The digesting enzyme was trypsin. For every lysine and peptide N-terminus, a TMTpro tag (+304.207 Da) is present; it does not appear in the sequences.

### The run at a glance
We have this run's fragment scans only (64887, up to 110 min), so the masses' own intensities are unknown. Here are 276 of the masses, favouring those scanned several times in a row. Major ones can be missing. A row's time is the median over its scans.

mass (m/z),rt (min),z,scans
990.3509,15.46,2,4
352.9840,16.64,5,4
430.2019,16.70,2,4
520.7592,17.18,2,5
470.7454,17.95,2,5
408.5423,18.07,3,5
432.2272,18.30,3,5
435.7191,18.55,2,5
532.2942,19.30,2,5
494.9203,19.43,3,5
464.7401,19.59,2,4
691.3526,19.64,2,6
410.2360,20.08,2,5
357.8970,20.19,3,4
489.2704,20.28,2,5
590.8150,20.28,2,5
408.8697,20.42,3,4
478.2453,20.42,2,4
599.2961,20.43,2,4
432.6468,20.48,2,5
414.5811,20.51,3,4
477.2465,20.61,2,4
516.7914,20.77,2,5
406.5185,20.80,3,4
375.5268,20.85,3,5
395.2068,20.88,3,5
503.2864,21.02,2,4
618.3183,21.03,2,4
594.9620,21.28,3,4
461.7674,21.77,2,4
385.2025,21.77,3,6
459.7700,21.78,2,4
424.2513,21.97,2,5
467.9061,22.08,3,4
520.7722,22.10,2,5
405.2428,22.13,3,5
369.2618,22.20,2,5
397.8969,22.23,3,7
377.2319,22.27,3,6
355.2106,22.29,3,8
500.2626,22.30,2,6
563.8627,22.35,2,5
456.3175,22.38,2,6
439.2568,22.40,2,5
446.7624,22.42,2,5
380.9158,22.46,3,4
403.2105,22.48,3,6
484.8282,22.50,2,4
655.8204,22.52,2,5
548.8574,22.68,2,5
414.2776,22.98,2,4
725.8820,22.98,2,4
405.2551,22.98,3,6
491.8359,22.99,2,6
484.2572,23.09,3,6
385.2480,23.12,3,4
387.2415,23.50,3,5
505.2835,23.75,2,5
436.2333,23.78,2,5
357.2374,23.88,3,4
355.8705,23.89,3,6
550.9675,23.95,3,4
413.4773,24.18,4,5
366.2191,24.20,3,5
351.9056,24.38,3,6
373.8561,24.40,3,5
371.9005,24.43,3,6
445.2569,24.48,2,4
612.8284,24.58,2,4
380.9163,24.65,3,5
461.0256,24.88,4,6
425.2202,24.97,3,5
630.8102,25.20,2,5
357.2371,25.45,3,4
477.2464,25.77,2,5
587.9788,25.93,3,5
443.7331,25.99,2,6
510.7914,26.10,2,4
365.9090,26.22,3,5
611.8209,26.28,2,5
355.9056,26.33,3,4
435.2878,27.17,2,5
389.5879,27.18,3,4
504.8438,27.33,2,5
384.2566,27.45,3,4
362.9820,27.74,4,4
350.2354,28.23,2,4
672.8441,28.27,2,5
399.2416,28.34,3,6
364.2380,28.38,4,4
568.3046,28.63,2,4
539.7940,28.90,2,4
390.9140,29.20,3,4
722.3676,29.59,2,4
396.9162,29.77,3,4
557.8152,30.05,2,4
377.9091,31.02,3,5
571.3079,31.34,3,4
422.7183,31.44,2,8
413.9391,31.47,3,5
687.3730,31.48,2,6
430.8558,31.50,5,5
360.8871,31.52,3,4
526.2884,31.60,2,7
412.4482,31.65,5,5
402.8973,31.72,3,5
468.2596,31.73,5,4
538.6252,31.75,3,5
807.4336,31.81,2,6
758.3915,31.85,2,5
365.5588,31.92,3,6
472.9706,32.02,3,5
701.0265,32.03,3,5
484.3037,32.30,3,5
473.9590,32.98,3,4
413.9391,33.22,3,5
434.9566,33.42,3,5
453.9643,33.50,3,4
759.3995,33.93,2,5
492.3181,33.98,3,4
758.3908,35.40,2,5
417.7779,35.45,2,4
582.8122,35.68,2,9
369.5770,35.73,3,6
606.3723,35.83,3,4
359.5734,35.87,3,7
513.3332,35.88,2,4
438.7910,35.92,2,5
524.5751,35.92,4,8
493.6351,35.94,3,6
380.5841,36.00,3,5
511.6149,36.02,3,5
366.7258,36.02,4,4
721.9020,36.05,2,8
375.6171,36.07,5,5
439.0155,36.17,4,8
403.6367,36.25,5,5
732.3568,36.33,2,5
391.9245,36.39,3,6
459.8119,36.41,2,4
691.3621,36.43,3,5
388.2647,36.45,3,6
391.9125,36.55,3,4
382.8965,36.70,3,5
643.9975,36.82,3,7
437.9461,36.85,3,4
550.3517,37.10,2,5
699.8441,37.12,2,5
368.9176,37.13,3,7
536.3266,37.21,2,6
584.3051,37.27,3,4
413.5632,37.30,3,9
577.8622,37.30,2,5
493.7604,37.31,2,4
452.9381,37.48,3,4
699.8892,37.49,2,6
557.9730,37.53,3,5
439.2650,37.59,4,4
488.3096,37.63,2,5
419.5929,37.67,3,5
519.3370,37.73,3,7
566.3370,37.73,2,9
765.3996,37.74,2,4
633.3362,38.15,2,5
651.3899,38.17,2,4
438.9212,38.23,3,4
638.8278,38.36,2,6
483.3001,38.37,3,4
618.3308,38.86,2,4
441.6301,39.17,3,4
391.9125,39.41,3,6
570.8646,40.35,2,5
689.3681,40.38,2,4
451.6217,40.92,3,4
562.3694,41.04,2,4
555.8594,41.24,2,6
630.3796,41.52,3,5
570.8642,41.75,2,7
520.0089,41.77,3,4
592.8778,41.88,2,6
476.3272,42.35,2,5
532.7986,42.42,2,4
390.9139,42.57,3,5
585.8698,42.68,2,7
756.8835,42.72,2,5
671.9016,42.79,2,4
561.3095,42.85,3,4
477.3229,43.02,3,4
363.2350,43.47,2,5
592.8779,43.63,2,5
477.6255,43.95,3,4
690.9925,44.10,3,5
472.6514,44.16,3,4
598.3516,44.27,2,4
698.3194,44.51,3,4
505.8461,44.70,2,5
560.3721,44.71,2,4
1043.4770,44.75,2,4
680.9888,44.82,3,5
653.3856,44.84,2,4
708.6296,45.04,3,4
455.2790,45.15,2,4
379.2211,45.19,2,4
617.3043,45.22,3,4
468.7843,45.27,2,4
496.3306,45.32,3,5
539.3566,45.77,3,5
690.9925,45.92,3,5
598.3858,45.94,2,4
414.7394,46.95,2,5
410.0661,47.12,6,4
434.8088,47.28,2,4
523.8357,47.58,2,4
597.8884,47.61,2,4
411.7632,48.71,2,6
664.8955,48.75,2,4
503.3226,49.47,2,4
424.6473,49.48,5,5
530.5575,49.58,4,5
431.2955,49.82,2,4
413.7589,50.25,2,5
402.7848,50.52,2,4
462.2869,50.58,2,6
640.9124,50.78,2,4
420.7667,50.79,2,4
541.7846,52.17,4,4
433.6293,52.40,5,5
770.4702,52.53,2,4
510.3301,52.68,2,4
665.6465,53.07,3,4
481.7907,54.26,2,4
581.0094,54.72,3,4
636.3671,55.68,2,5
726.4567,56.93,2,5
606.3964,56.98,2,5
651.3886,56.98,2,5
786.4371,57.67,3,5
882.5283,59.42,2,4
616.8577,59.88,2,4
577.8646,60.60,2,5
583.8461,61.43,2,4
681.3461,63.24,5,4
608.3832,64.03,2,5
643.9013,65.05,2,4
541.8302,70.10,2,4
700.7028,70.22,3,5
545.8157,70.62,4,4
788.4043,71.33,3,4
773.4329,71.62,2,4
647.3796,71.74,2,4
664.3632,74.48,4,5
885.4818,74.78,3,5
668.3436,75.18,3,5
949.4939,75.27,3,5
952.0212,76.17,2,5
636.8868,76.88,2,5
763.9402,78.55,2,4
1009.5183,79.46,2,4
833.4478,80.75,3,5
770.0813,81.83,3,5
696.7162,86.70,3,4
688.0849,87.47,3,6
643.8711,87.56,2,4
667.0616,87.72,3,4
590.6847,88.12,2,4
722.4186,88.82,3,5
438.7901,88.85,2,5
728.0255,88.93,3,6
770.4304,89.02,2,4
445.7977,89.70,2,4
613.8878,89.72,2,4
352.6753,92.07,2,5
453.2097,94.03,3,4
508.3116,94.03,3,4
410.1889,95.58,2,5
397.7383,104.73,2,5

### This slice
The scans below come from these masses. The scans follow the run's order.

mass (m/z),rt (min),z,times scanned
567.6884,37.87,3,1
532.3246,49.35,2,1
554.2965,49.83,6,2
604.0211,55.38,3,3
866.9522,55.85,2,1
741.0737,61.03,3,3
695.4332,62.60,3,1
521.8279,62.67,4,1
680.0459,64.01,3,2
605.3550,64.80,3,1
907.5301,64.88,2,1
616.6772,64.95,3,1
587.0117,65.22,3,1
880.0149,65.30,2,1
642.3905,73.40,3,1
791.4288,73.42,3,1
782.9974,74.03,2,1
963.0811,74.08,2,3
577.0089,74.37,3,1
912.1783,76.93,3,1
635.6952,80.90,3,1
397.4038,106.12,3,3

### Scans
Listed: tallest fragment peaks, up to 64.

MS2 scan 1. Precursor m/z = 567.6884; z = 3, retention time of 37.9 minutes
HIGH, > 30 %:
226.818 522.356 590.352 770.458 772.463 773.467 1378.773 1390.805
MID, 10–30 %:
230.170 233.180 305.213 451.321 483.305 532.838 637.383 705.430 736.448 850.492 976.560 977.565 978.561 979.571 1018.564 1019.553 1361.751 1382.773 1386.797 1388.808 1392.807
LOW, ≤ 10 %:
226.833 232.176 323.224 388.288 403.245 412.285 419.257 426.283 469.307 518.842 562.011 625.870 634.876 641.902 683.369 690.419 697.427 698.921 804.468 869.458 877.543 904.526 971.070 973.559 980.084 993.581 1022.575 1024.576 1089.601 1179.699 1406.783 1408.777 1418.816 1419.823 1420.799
Proposed peptide: NKNVDAK, secure, 99%
Fragment matches: 522.356 = y2; 590.352 = b5^2; 736.448 = y4; 637.383 = y3; 451.321 = y1; 305.213 = whole tag; 483.305 = b3^2; 850.492 = y5; 532.838 = b4^2; 641.902 = y6^2; 562.011 = precursor-NH3^3; 625.870 = b6^2; 419.257 = b1; 1179.699 = b5; 426.283 = b2^2

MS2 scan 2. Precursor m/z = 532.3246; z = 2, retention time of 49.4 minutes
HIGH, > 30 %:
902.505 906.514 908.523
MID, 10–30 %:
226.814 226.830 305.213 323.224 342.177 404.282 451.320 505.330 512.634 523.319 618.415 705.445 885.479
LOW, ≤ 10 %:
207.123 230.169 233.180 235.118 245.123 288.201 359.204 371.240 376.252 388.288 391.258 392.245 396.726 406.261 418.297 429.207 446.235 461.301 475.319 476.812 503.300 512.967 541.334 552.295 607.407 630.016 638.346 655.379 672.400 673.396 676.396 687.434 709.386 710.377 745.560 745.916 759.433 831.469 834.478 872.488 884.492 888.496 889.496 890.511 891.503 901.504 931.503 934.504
Proposed peptide: none found

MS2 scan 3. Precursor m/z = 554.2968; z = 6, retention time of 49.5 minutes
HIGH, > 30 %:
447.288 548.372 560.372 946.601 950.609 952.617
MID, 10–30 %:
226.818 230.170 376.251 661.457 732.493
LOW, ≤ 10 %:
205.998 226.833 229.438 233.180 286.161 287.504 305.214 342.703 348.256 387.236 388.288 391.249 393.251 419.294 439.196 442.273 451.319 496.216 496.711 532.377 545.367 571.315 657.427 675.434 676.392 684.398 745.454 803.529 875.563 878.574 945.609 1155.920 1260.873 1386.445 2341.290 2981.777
Proposed peptide: unassigned

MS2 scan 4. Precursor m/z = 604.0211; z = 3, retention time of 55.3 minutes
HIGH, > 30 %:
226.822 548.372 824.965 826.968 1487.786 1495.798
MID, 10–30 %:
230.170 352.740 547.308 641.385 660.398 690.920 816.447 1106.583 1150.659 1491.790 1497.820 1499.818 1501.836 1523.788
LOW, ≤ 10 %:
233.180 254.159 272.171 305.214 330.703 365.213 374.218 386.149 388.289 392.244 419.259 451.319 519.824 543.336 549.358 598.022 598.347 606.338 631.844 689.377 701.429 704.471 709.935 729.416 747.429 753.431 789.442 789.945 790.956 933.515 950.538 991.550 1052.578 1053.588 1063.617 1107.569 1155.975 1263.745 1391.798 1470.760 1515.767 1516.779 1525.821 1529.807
Proposed peptide: NQLSLMDRPK, secure, 99%
Fragment matches: 548.372 = y2; 352.740 = y3^2; 1150.659 = y7; 1106.583 = b7; 660.398 = b3; 419.259 = b1; 747.429 = b4; 1263.745 = y8; 704.471 = y3; 631.844 = b8^2; 598.022 = precursor-H2O^3; 305.214 = whole tag; 451.319 = y1; 729.416 = b4-H2O; 950.538 = y5; 1063.617 = y6; 598.347 = precursor-NH3^3; 1391.798 = y9; 933.515 = y5-NH3; 991.550 = b6

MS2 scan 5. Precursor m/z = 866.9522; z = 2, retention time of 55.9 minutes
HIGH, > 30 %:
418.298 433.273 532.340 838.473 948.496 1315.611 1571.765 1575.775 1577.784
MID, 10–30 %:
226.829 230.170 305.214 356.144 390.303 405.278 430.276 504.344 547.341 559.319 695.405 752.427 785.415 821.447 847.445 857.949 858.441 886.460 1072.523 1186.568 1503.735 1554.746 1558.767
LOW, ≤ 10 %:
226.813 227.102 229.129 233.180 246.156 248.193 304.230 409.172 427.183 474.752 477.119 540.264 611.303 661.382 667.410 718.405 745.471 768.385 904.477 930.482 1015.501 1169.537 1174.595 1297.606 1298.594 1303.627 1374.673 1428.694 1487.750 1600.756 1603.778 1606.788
Proposed peptide: IENGETPEEALAR, secure, 99%
Fragment matches: 1315.611 = y12; 948.496 = b6; 418.298 = b1; 858.441 = precursor-NH3^2; 430.276 = y4; 1186.568 = y11; 847.445 = b5; 886.460 = y8; 305.214 = whole tag; 547.341 = b2; 559.319 = y5; 785.415 = y7; 390.303 = a1; 857.949 = precursor-H2O^2; 1072.523 = y10; 356.144 = internal PEE; 661.382 = b3; 1303.627 = b9; 427.183 = internal PEEA; 1374.673 = b10; 1174.595 = b8; 246.156 = y2; 1297.606 = y12-H2O; 768.385 = y7-NH3; 1169.537 = y11-NH3; 718.405 = b4; 930.482 = b6-H2O; 229.129 = y2-NH3; 1487.750 = b11; 1015.501 = y9; 540.264 = internal PEEAL; 611.303 = internal PEEALA; 1298.594 = y12-NH3

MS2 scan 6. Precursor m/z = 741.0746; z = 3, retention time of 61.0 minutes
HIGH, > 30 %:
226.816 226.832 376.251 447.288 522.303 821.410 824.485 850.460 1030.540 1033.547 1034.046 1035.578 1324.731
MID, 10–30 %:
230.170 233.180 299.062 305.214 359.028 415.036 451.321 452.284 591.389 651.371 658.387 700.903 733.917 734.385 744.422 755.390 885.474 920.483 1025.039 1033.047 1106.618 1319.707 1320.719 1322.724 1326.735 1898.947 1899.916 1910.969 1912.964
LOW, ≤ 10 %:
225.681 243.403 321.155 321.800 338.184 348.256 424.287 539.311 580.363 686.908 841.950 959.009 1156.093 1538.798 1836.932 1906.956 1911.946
Proposed peptide: FSTDNKVSPDAIYR, secure, 99%
Fragment matches: 522.303 = y4; 821.410 = y7; 850.460 = b10^2; 733.917 = y10^2; 755.390 = b4; 700.903 = b7^2; 305.214 = whole tag; 734.385 = y6; 651.371 = b6^2; 885.474 = y13^2; 452.284 = b1; 744.422 = b8^2; 920.483 = y8; 841.950 = y12^2; 321.155 = y2-NH3; 424.287 = a1; 539.311 = b2; 338.184 = y2

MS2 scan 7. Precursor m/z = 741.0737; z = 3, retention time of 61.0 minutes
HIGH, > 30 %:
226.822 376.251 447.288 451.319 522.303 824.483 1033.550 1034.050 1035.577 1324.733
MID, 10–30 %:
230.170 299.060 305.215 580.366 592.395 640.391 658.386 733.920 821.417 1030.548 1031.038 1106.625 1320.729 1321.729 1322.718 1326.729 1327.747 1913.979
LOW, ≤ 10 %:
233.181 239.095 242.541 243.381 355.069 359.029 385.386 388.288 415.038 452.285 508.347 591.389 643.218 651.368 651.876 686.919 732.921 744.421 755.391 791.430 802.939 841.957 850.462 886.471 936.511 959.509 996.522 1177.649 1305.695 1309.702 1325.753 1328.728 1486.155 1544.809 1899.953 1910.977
Same precursor as scan 6 and at about the same time. Shared peaks include scan 6's b4, b6^2, b8^2, b10^2, y4, y7, y10^2 and y12^2.
Proposed peptide: FSTDNKVSPDAIYR, probable, 90%
Fragment matches: 522.303 = y4; 305.215 = whole tag; 733.920 = y10^2; 821.417 = y7; 755.391 = b4; 744.421 = b8^2; 850.462 = b10^2; 791.430 = y11^2; 651.368 = b6^2; 452.285 = b1; 841.957 = y12^2

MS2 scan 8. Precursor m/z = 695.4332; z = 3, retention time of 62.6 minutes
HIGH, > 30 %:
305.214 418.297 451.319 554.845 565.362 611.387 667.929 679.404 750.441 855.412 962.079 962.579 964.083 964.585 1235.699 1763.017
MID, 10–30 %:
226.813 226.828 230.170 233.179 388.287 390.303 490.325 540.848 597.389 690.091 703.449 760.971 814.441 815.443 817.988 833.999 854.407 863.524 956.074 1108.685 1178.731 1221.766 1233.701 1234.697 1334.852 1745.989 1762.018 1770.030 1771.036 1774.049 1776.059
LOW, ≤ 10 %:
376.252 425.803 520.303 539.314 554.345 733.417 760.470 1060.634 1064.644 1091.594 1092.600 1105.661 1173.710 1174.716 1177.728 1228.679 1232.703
Proposed peptide: IKEELIANNK, secure, 99%
Fragment matches: 611.387 = b5^2; 750.441 = y4; 554.845 = b4^2; 667.929 = b6^2; 679.404 = y3; 305.214 = whole tag; 565.362 = y2; 451.319 = y1; 1235.699 = y8 M+1; 418.297 = b1; 863.524 = y5; 1234.697 = y8; 703.449 = b7^2; 490.325 = b3^2; 760.971 = b8^2 M+1; 1221.766 = b5; 390.303 = a1; 833.999 = y9^2; 1334.852 = b6; 1108.685 = b4; 760.470 = b8^2; 425.803 = b2^2; 733.417 = y4-NH3; 1105.661 = y7

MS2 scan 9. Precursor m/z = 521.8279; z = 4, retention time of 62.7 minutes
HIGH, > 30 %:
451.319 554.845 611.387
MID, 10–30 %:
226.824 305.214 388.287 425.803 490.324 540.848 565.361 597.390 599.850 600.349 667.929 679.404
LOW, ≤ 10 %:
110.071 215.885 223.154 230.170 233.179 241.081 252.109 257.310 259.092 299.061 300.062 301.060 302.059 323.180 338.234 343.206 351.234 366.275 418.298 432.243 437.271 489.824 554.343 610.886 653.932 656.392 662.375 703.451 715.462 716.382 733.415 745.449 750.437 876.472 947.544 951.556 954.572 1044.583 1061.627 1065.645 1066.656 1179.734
Same neutral mass as scan 8, at another charge and at about the same time. Recurring here: scan 8's b4^2, b5^2, b6^2, b7^2, y1, y2, y3 and y4.
Proposed peptide: IKEELIANNK, secure, 99%
Fragment matches: 554.845 = b4^2; 611.387 = b5^2; 451.319 = y1; 490.324 = b3^2; 667.929 = b6^2; 305.214 = whole tag; 425.803 = b2^2; 565.361 = y2; 679.404 = y3; 750.437 = y4; 418.298 = b1; 662.375 = y3-NH3; 733.415 = y4-NH3; 703.451 = b7^2; 241.081 = internal EE-H2O; 259.092 = internal EE

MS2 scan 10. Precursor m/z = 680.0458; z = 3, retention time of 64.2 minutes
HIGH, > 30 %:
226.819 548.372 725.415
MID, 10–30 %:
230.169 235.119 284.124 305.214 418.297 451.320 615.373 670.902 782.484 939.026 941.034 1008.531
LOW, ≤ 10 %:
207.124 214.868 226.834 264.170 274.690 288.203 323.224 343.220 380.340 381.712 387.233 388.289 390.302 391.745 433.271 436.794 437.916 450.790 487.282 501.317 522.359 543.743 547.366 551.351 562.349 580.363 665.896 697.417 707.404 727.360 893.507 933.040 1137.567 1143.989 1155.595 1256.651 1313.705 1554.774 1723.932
Proposed peptide: IGSYPADFTPHPK, secure, 99%
Fragment matches: 548.372 = y2; 725.415 = b4; 451.320 = y1; 1008.531 = b7; 782.484 = y4; 235.119 = internal PH; 418.297 = b1; 284.124 = internal PAD; 305.214 = whole tag; 707.404 = b4-H2O; 1256.651 = b9; 562.349 = b3; 207.124 = internal PH-CO; 390.302 = a1; 1155.595 = b8; 893.507 = b6; 1313.705 = y9; 343.220 = y3^2; 697.417 = a4; 391.745 = y4^2; 433.271 = y5-H2O^2; 274.690 = y2^2

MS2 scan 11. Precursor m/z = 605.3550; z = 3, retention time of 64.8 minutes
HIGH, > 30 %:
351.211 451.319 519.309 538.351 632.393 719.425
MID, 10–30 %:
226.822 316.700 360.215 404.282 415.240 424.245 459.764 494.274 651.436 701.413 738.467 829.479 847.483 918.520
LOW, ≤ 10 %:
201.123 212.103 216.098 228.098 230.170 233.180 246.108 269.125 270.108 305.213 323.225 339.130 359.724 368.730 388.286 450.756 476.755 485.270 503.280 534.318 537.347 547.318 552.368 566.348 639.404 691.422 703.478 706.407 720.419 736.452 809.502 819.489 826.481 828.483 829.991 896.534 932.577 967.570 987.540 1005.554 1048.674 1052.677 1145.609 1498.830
Proposed peptide: VDLSQASASLSK, secure, 99%
Fragment matches: 538.351 = y2; 519.309 = b2; 632.393 = b3; 451.319 = y1; 719.425 = b4; 738.467 = y4; 701.413 = b4-H2O; 651.436 = y3; 847.483 = b5; 404.282 = b1; 918.520 = b6; 829.479 = b5-H2O; 1145.609 = b9-H2O; 305.213 = whole tag; 809.502 = y5; 216.098 = internal SQ; 987.540 = b7-H2O; 896.534 = y6; 228.098 = internal SAS-H2O; 819.489 = a5; 201.123 = internal LS; 246.108 = internal SAS; 1005.554 = b7; 967.570 = y7

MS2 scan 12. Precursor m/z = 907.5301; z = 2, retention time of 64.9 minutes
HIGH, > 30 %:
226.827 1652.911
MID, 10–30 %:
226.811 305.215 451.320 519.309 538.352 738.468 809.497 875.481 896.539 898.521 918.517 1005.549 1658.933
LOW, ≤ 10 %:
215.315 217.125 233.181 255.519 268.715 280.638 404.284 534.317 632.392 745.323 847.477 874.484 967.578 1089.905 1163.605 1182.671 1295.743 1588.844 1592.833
The same neutral mass as scan 11, in a different charge state and at about the same time. Shared peaks include that scan's b6, b7, y1, y2, y4, y5, y6 and y7.
Proposed peptide: VDLSQASASLSK, secure, 99%
Fragment matches: 519.309 = b2; 896.539 = y6; 451.320 = y1; 738.468 = y4; 538.352 = y2; 918.517 = b6; 305.215 = whole tag; 898.521 = precursor-H2O^2; 809.497 = y5; 1005.549 = b7; 1295.743 = y10; 967.578 = y7; 632.392 = b3; 847.477 = b5; 1163.605 = b9; 1182.671 = y9; 404.284 = b1

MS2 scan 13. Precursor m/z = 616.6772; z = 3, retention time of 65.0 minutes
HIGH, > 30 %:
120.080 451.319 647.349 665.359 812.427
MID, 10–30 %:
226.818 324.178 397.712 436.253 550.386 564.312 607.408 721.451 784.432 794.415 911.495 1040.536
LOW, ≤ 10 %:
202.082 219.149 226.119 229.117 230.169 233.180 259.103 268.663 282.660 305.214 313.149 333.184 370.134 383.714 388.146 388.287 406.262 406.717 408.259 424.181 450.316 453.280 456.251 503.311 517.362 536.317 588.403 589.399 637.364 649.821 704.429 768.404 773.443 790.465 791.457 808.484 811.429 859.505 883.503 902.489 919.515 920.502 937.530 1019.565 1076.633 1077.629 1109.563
Proposed peptide: MQTFVESNGVK, secure, 99%
Fragment matches: 451.319 = y1; 812.427 = b4; 665.359 = b3; 120.080 = imm(F); 647.349 = b3-H2O; 607.408 = y3; 564.312 = b2; 911.495 = b5; 550.386 = y2; 436.253 = b1; 784.432 = a4; 794.415 = b4-H2O; 1040.536 = b6; 721.451 = y4; 791.457 = y5-NH3; 808.484 = y5; 305.214 = whole tag; 229.117 = internal VE; 920.502 = y6-NH3; 259.103 = internal SNG; 704.429 = y4-NH3; 637.364 = a3; 937.530 = y6; 388.146 = internal ESNG; 408.259 = a1; 1109.563 = b7-H2O; 883.503 = a5; 202.082 = internal SN; 536.317 = a2; 1019.565 = y7-NH3; 790.465 = y5-H2O; 919.515 = y6-H2O; 589.399 = y3-H2O

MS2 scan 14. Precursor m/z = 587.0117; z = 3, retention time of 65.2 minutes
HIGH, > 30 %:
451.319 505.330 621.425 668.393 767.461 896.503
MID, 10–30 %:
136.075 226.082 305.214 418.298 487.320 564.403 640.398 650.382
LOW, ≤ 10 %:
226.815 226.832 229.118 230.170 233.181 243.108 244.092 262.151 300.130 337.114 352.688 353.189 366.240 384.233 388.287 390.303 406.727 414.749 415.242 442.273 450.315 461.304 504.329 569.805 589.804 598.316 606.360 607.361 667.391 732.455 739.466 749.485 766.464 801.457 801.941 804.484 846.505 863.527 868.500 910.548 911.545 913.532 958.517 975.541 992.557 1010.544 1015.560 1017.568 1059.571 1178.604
Proposed peptide: LSYVENQGLK, secure, 99%
Fragment matches: 451.319 = y1; 668.393 = b3; 621.425 = y3; 767.461 = b4; 505.330 = b2; 896.503 = b5; 564.403 = y2; 650.382 = b3-H2O; 226.082 = internal EN-H2O; 418.298 = b1; 640.398 = a3; 487.320 = b2-H2O; 136.075 = imm(Y); 305.214 = whole tag; 732.455 = y4-NH3; 1010.544 = b6; 739.466 = a4; 243.108 = internal NQ; 390.303 = a1; 749.485 = y4; 244.092 = internal EN; 863.527 = y5; 300.130 = internal NQG; 229.118 = internal VE; 975.541 = y6-NH3; 1178.604 = b8-NH3; 846.505 = y5-NH3

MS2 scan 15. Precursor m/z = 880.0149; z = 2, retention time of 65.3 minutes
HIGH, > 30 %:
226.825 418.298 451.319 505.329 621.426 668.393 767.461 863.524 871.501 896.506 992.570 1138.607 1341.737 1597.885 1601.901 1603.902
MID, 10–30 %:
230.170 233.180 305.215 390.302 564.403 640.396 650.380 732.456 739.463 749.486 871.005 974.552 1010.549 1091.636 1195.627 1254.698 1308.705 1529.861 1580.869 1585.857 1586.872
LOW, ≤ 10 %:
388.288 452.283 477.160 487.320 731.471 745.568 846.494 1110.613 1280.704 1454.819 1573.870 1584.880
The same neutral mass as scan 14, at another charge and at about the same time. Recurring here: scan 14's b4, b5, b6, y1, y2, y3, y4 and y5.
Proposed peptide: LSYVENQGLK, secure, 99%
Fragment matches: 418.298 = b1; 451.319 = y1; 621.426 = y3; 767.461 = b4; 668.393 = b3; 992.570 = y6; 505.329 = b2; 863.524 = y5; 896.506 = b5; 871.501 = precursor-NH3^2; 1138.607 = b7; 1341.737 = y9; 390.302 = a1; 1010.549 = b6; 305.215 = whole tag; 749.486 = y4; 564.403 = y2; 1308.705 = b9; 1195.627 = b8; 1254.698 = y8; 1091.636 = y7; 871.005 = precursor-H2O^2; 640.396 = a3; 739.463 = a4; 650.380 = b3-H2O; 732.456 = y4-NH3; 974.552 = y6-H2O; 1110.613 = a7; 487.320 = b2-H2O; 731.471 = y4-H2O; 846.494 = y5-NH3

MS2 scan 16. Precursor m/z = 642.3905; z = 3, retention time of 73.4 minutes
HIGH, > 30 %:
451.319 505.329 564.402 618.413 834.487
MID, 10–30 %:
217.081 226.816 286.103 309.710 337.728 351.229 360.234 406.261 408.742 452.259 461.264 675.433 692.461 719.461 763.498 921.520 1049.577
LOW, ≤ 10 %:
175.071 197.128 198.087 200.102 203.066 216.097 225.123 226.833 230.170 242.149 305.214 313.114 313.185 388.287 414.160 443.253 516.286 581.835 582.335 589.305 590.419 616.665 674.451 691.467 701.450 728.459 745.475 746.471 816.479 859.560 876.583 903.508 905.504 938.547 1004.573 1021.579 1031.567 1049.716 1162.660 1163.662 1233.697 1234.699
Proposed peptide: TVLTDSQLAQLK, secure, 99%
Fragment matches: 451.319 = y1; 618.413 = b3; 564.402 = y2; 505.329 = b2; 834.487 = b5; 719.461 = b4; 692.461 = y3; 763.498 = y4; 1049.577 = b7; 675.433 = y3-NH3; 406.261 = b1; 921.520 = b6; 217.081 = internal TD; 216.097 = internal SQ; 903.508 = b6-H2O; 1031.567 = b7-H2O; 876.583 = y5; 746.471 = y4-NH3; 305.214 = whole tag; 313.185 = internal QLA; 674.451 = y3-H2O; 1021.579 = a7; 701.450 = b4-H2O; 200.102 = internal AQ; 203.066 = internal DS; 1163.662 = b8 M+1; 175.071 = internal DS-CO; 1162.660 = b8; 242.149 = internal QL; 590.419 = a3; 198.087 = internal SQ-H2O; 1234.699 = b9 M+1; 691.467 = a4; 1233.697 = b9; 859.560 = y5-NH3; 816.479 = b5-H2O

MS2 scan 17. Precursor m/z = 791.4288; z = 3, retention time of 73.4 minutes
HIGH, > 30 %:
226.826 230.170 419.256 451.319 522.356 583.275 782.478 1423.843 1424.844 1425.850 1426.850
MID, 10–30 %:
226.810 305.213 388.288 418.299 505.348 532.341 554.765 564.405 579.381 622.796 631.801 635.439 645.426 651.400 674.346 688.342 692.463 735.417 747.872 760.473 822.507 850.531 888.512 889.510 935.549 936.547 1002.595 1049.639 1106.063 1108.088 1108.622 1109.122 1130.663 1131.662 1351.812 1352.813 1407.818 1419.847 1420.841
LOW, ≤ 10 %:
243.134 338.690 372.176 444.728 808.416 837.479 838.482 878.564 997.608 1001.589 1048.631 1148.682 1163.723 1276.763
Proposed peptide: FSHTESDGPLFSQLAK, secure, 99%
Fragment matches: 451.319 = y1; 522.356 = y2; 583.275 = b8^2; 631.801 = b9^2; 305.213 = whole tag; 635.439 = y3; 554.765 = b7^2; 850.531 = y5; 688.342 = b10^2; 622.796 = b9-H2O^2; 444.728 = b5-H2O^2; 338.690 = b3^2
Likely interfering peptide: NILNELQK, charge 2, m/z 790.49; its peaks: 532.341 = b2; 579.381 = y2; 645.426 = b3; 692.463 = y3; 888.512 = b5; 935.549 = y5; 1001.589 = b6; 1048.631 = y6

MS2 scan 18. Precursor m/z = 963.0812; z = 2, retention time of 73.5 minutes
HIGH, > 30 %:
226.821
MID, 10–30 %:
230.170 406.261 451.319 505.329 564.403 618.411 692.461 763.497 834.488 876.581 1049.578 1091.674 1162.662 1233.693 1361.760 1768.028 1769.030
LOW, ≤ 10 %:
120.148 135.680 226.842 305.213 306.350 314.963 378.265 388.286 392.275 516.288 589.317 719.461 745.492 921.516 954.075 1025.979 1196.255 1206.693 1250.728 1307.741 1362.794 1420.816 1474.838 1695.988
Same neutral mass as scan 16, at another charge and at about the same time. The peaks in common include that scan's b7, b8, b9, y1, y2, y3, y4 and y5.
Proposed peptide: TVLTDSQLAQLK, secure, 99%
Fragment matches: 834.488 = b5; 451.319 = y1; 763.497 = y4; 618.411 = b3; 564.403 = y2; 1233.693 = b9; 505.329 = b2; 406.261 = b1; 1049.578 = b7; 1091.674 = y7; 692.461 = y3; 1361.760 = b10; 1162.662 = b8; 876.581 = y5; 745.492 = y4-H2O; 1420.816 = y10; 719.461 = b4; 921.516 = b6; 1307.741 = y9; 954.075 = precursor-H2O^2; 378.265 = a1; 1206.693 = y8; 1474.838 = b11; 305.213 = whole tag

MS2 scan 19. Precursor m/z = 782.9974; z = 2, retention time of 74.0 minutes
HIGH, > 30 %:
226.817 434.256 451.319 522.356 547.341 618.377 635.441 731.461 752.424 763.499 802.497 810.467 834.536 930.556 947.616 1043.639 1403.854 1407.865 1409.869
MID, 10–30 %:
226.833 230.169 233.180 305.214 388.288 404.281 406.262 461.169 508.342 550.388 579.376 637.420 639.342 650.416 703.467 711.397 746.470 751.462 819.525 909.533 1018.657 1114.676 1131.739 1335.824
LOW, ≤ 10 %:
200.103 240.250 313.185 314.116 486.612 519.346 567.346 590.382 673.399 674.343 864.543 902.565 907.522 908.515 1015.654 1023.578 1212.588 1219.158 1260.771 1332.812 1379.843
Proposed peptide: ELALAQIAK, secure, 99%
Fragment matches: 618.377 = b3; 451.319 = y1; 930.556 = b6; 731.461 = b4; 522.356 = y2; 434.256 = b1; 802.497 = b5; 834.536 = y5; 547.341 = b2; 1043.639 = b7; 635.441 = y3; 763.499 = y4; 947.616 = y6; 1018.657 = y7; 305.214 = whole tag; 1131.739 = y8; 1114.676 = b8; 746.470 = y4-NH3; 703.467 = a4; 406.262 = a1; 519.346 = a2; 590.382 = a3; 902.565 = a6; 313.185 = internal LAQ; 200.103 = internal AQ

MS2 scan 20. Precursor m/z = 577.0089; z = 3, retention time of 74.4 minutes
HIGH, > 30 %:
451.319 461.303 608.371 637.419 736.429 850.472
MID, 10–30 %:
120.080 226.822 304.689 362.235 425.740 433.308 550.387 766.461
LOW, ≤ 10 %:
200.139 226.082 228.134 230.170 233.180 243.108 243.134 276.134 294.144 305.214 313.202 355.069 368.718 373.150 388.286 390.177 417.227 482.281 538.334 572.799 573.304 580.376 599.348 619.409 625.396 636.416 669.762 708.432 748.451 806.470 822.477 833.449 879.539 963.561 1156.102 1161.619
Proposed peptide: GVFQNLESVK, secure, 99%
Fragment matches: 461.303 = b2; 451.319 = y1; 608.371 = b3; 637.419 = y3; 850.472 = b5; 736.429 = b4; 120.080 = imm(F); 766.461 = y4; 550.387 = y2; 362.235 = b1; 433.308 = a2; 748.451 = y4-H2O; 276.134 = internal FQ; 822.477 = a5; 243.108 = internal QN; 305.214 = whole tag; 580.376 = a3; 200.139 = internal NL-CO; 708.432 = a4; 390.177 = internal FQN; 228.134 = internal NL; 243.134 = internal LE; 1161.619 = b8-H2O; 833.449 = b5-NH3; 963.561 = b6; 619.409 = y3-H2O; 879.539 = y5

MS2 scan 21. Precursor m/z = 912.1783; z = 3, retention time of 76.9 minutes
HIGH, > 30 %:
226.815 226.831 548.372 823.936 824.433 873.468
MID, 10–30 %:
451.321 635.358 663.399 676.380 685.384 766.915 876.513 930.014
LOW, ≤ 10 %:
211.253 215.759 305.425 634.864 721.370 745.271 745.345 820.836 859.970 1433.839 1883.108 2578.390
Proposed peptide: KDTWETYNVLNVDPK, secure, 99%
Fragment matches: 548.372 = y2; 824.433 = b8^2 M+1; 823.936 = b8^2; 873.468 = b9^2; 663.399 = y3; 766.915 = b7^2; 451.321 = y1; 876.513 = y5; 685.384 = b6^2; 676.380 = b6-H2O^2; 930.014 = b10^2; 634.864 = b5^2

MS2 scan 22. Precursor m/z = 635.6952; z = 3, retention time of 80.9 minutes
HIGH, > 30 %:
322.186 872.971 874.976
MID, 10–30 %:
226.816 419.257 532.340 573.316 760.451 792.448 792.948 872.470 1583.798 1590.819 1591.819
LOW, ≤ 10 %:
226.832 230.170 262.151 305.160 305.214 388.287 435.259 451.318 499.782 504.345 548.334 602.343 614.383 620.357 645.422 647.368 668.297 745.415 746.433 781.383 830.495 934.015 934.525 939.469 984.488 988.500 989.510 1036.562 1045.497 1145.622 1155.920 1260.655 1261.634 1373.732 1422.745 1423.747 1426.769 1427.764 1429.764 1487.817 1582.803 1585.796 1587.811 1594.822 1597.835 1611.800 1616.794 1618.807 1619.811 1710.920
Proposed peptide: NILDFEKDFR, secure, 99%
Fragment matches: 322.186 = y2; 792.948 = b8^2 M+1; 573.316 = y6^2; 760.451 = b4; 792.448 = b8^2; 419.257 = b1; 532.340 = b2; 645.422 = b3; 305.214 = whole tag; 305.160 = y2-NH3; 1373.732 = y8; 1260.655 = y7; 1145.622 = y6; 504.345 = a2; 1036.562 = b6; 435.259 = y4^2; 499.782 = y5^2

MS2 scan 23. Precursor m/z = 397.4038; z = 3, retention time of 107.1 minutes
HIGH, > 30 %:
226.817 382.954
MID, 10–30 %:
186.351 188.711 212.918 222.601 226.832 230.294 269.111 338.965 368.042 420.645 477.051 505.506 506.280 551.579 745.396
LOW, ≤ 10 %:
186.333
Proposed peptide: unknown

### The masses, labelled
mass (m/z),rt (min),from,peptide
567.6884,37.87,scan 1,NKNVDAK
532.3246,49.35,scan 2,unknown
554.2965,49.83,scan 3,unknown
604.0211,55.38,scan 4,NQLSLMDRPK
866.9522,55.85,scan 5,IENGETPEEALAR
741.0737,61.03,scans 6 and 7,FSTDNKVSPDAIYR
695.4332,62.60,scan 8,IKEELIANNK
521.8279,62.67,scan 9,IKEELIANNK
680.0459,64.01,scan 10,IGSYPADFTPHPK
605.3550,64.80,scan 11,VDLSQASASLSK
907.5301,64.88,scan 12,VDLSQASASLSK
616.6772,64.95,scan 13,MQTFVESNGVK
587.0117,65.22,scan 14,LSYVENQGLK
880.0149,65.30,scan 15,LSYVENQGLK
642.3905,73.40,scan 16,TVLTDSQLAQLK
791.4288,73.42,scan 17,FSHTESDGPLFSQLAK
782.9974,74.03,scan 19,ELALAQIAK
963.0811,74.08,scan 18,TVLTDSQLAQLK
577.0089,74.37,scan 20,GVFQNLESVK
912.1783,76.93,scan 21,KDTWETYNVLNVDPK
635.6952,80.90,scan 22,NILDFEKDFR
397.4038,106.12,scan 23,unknown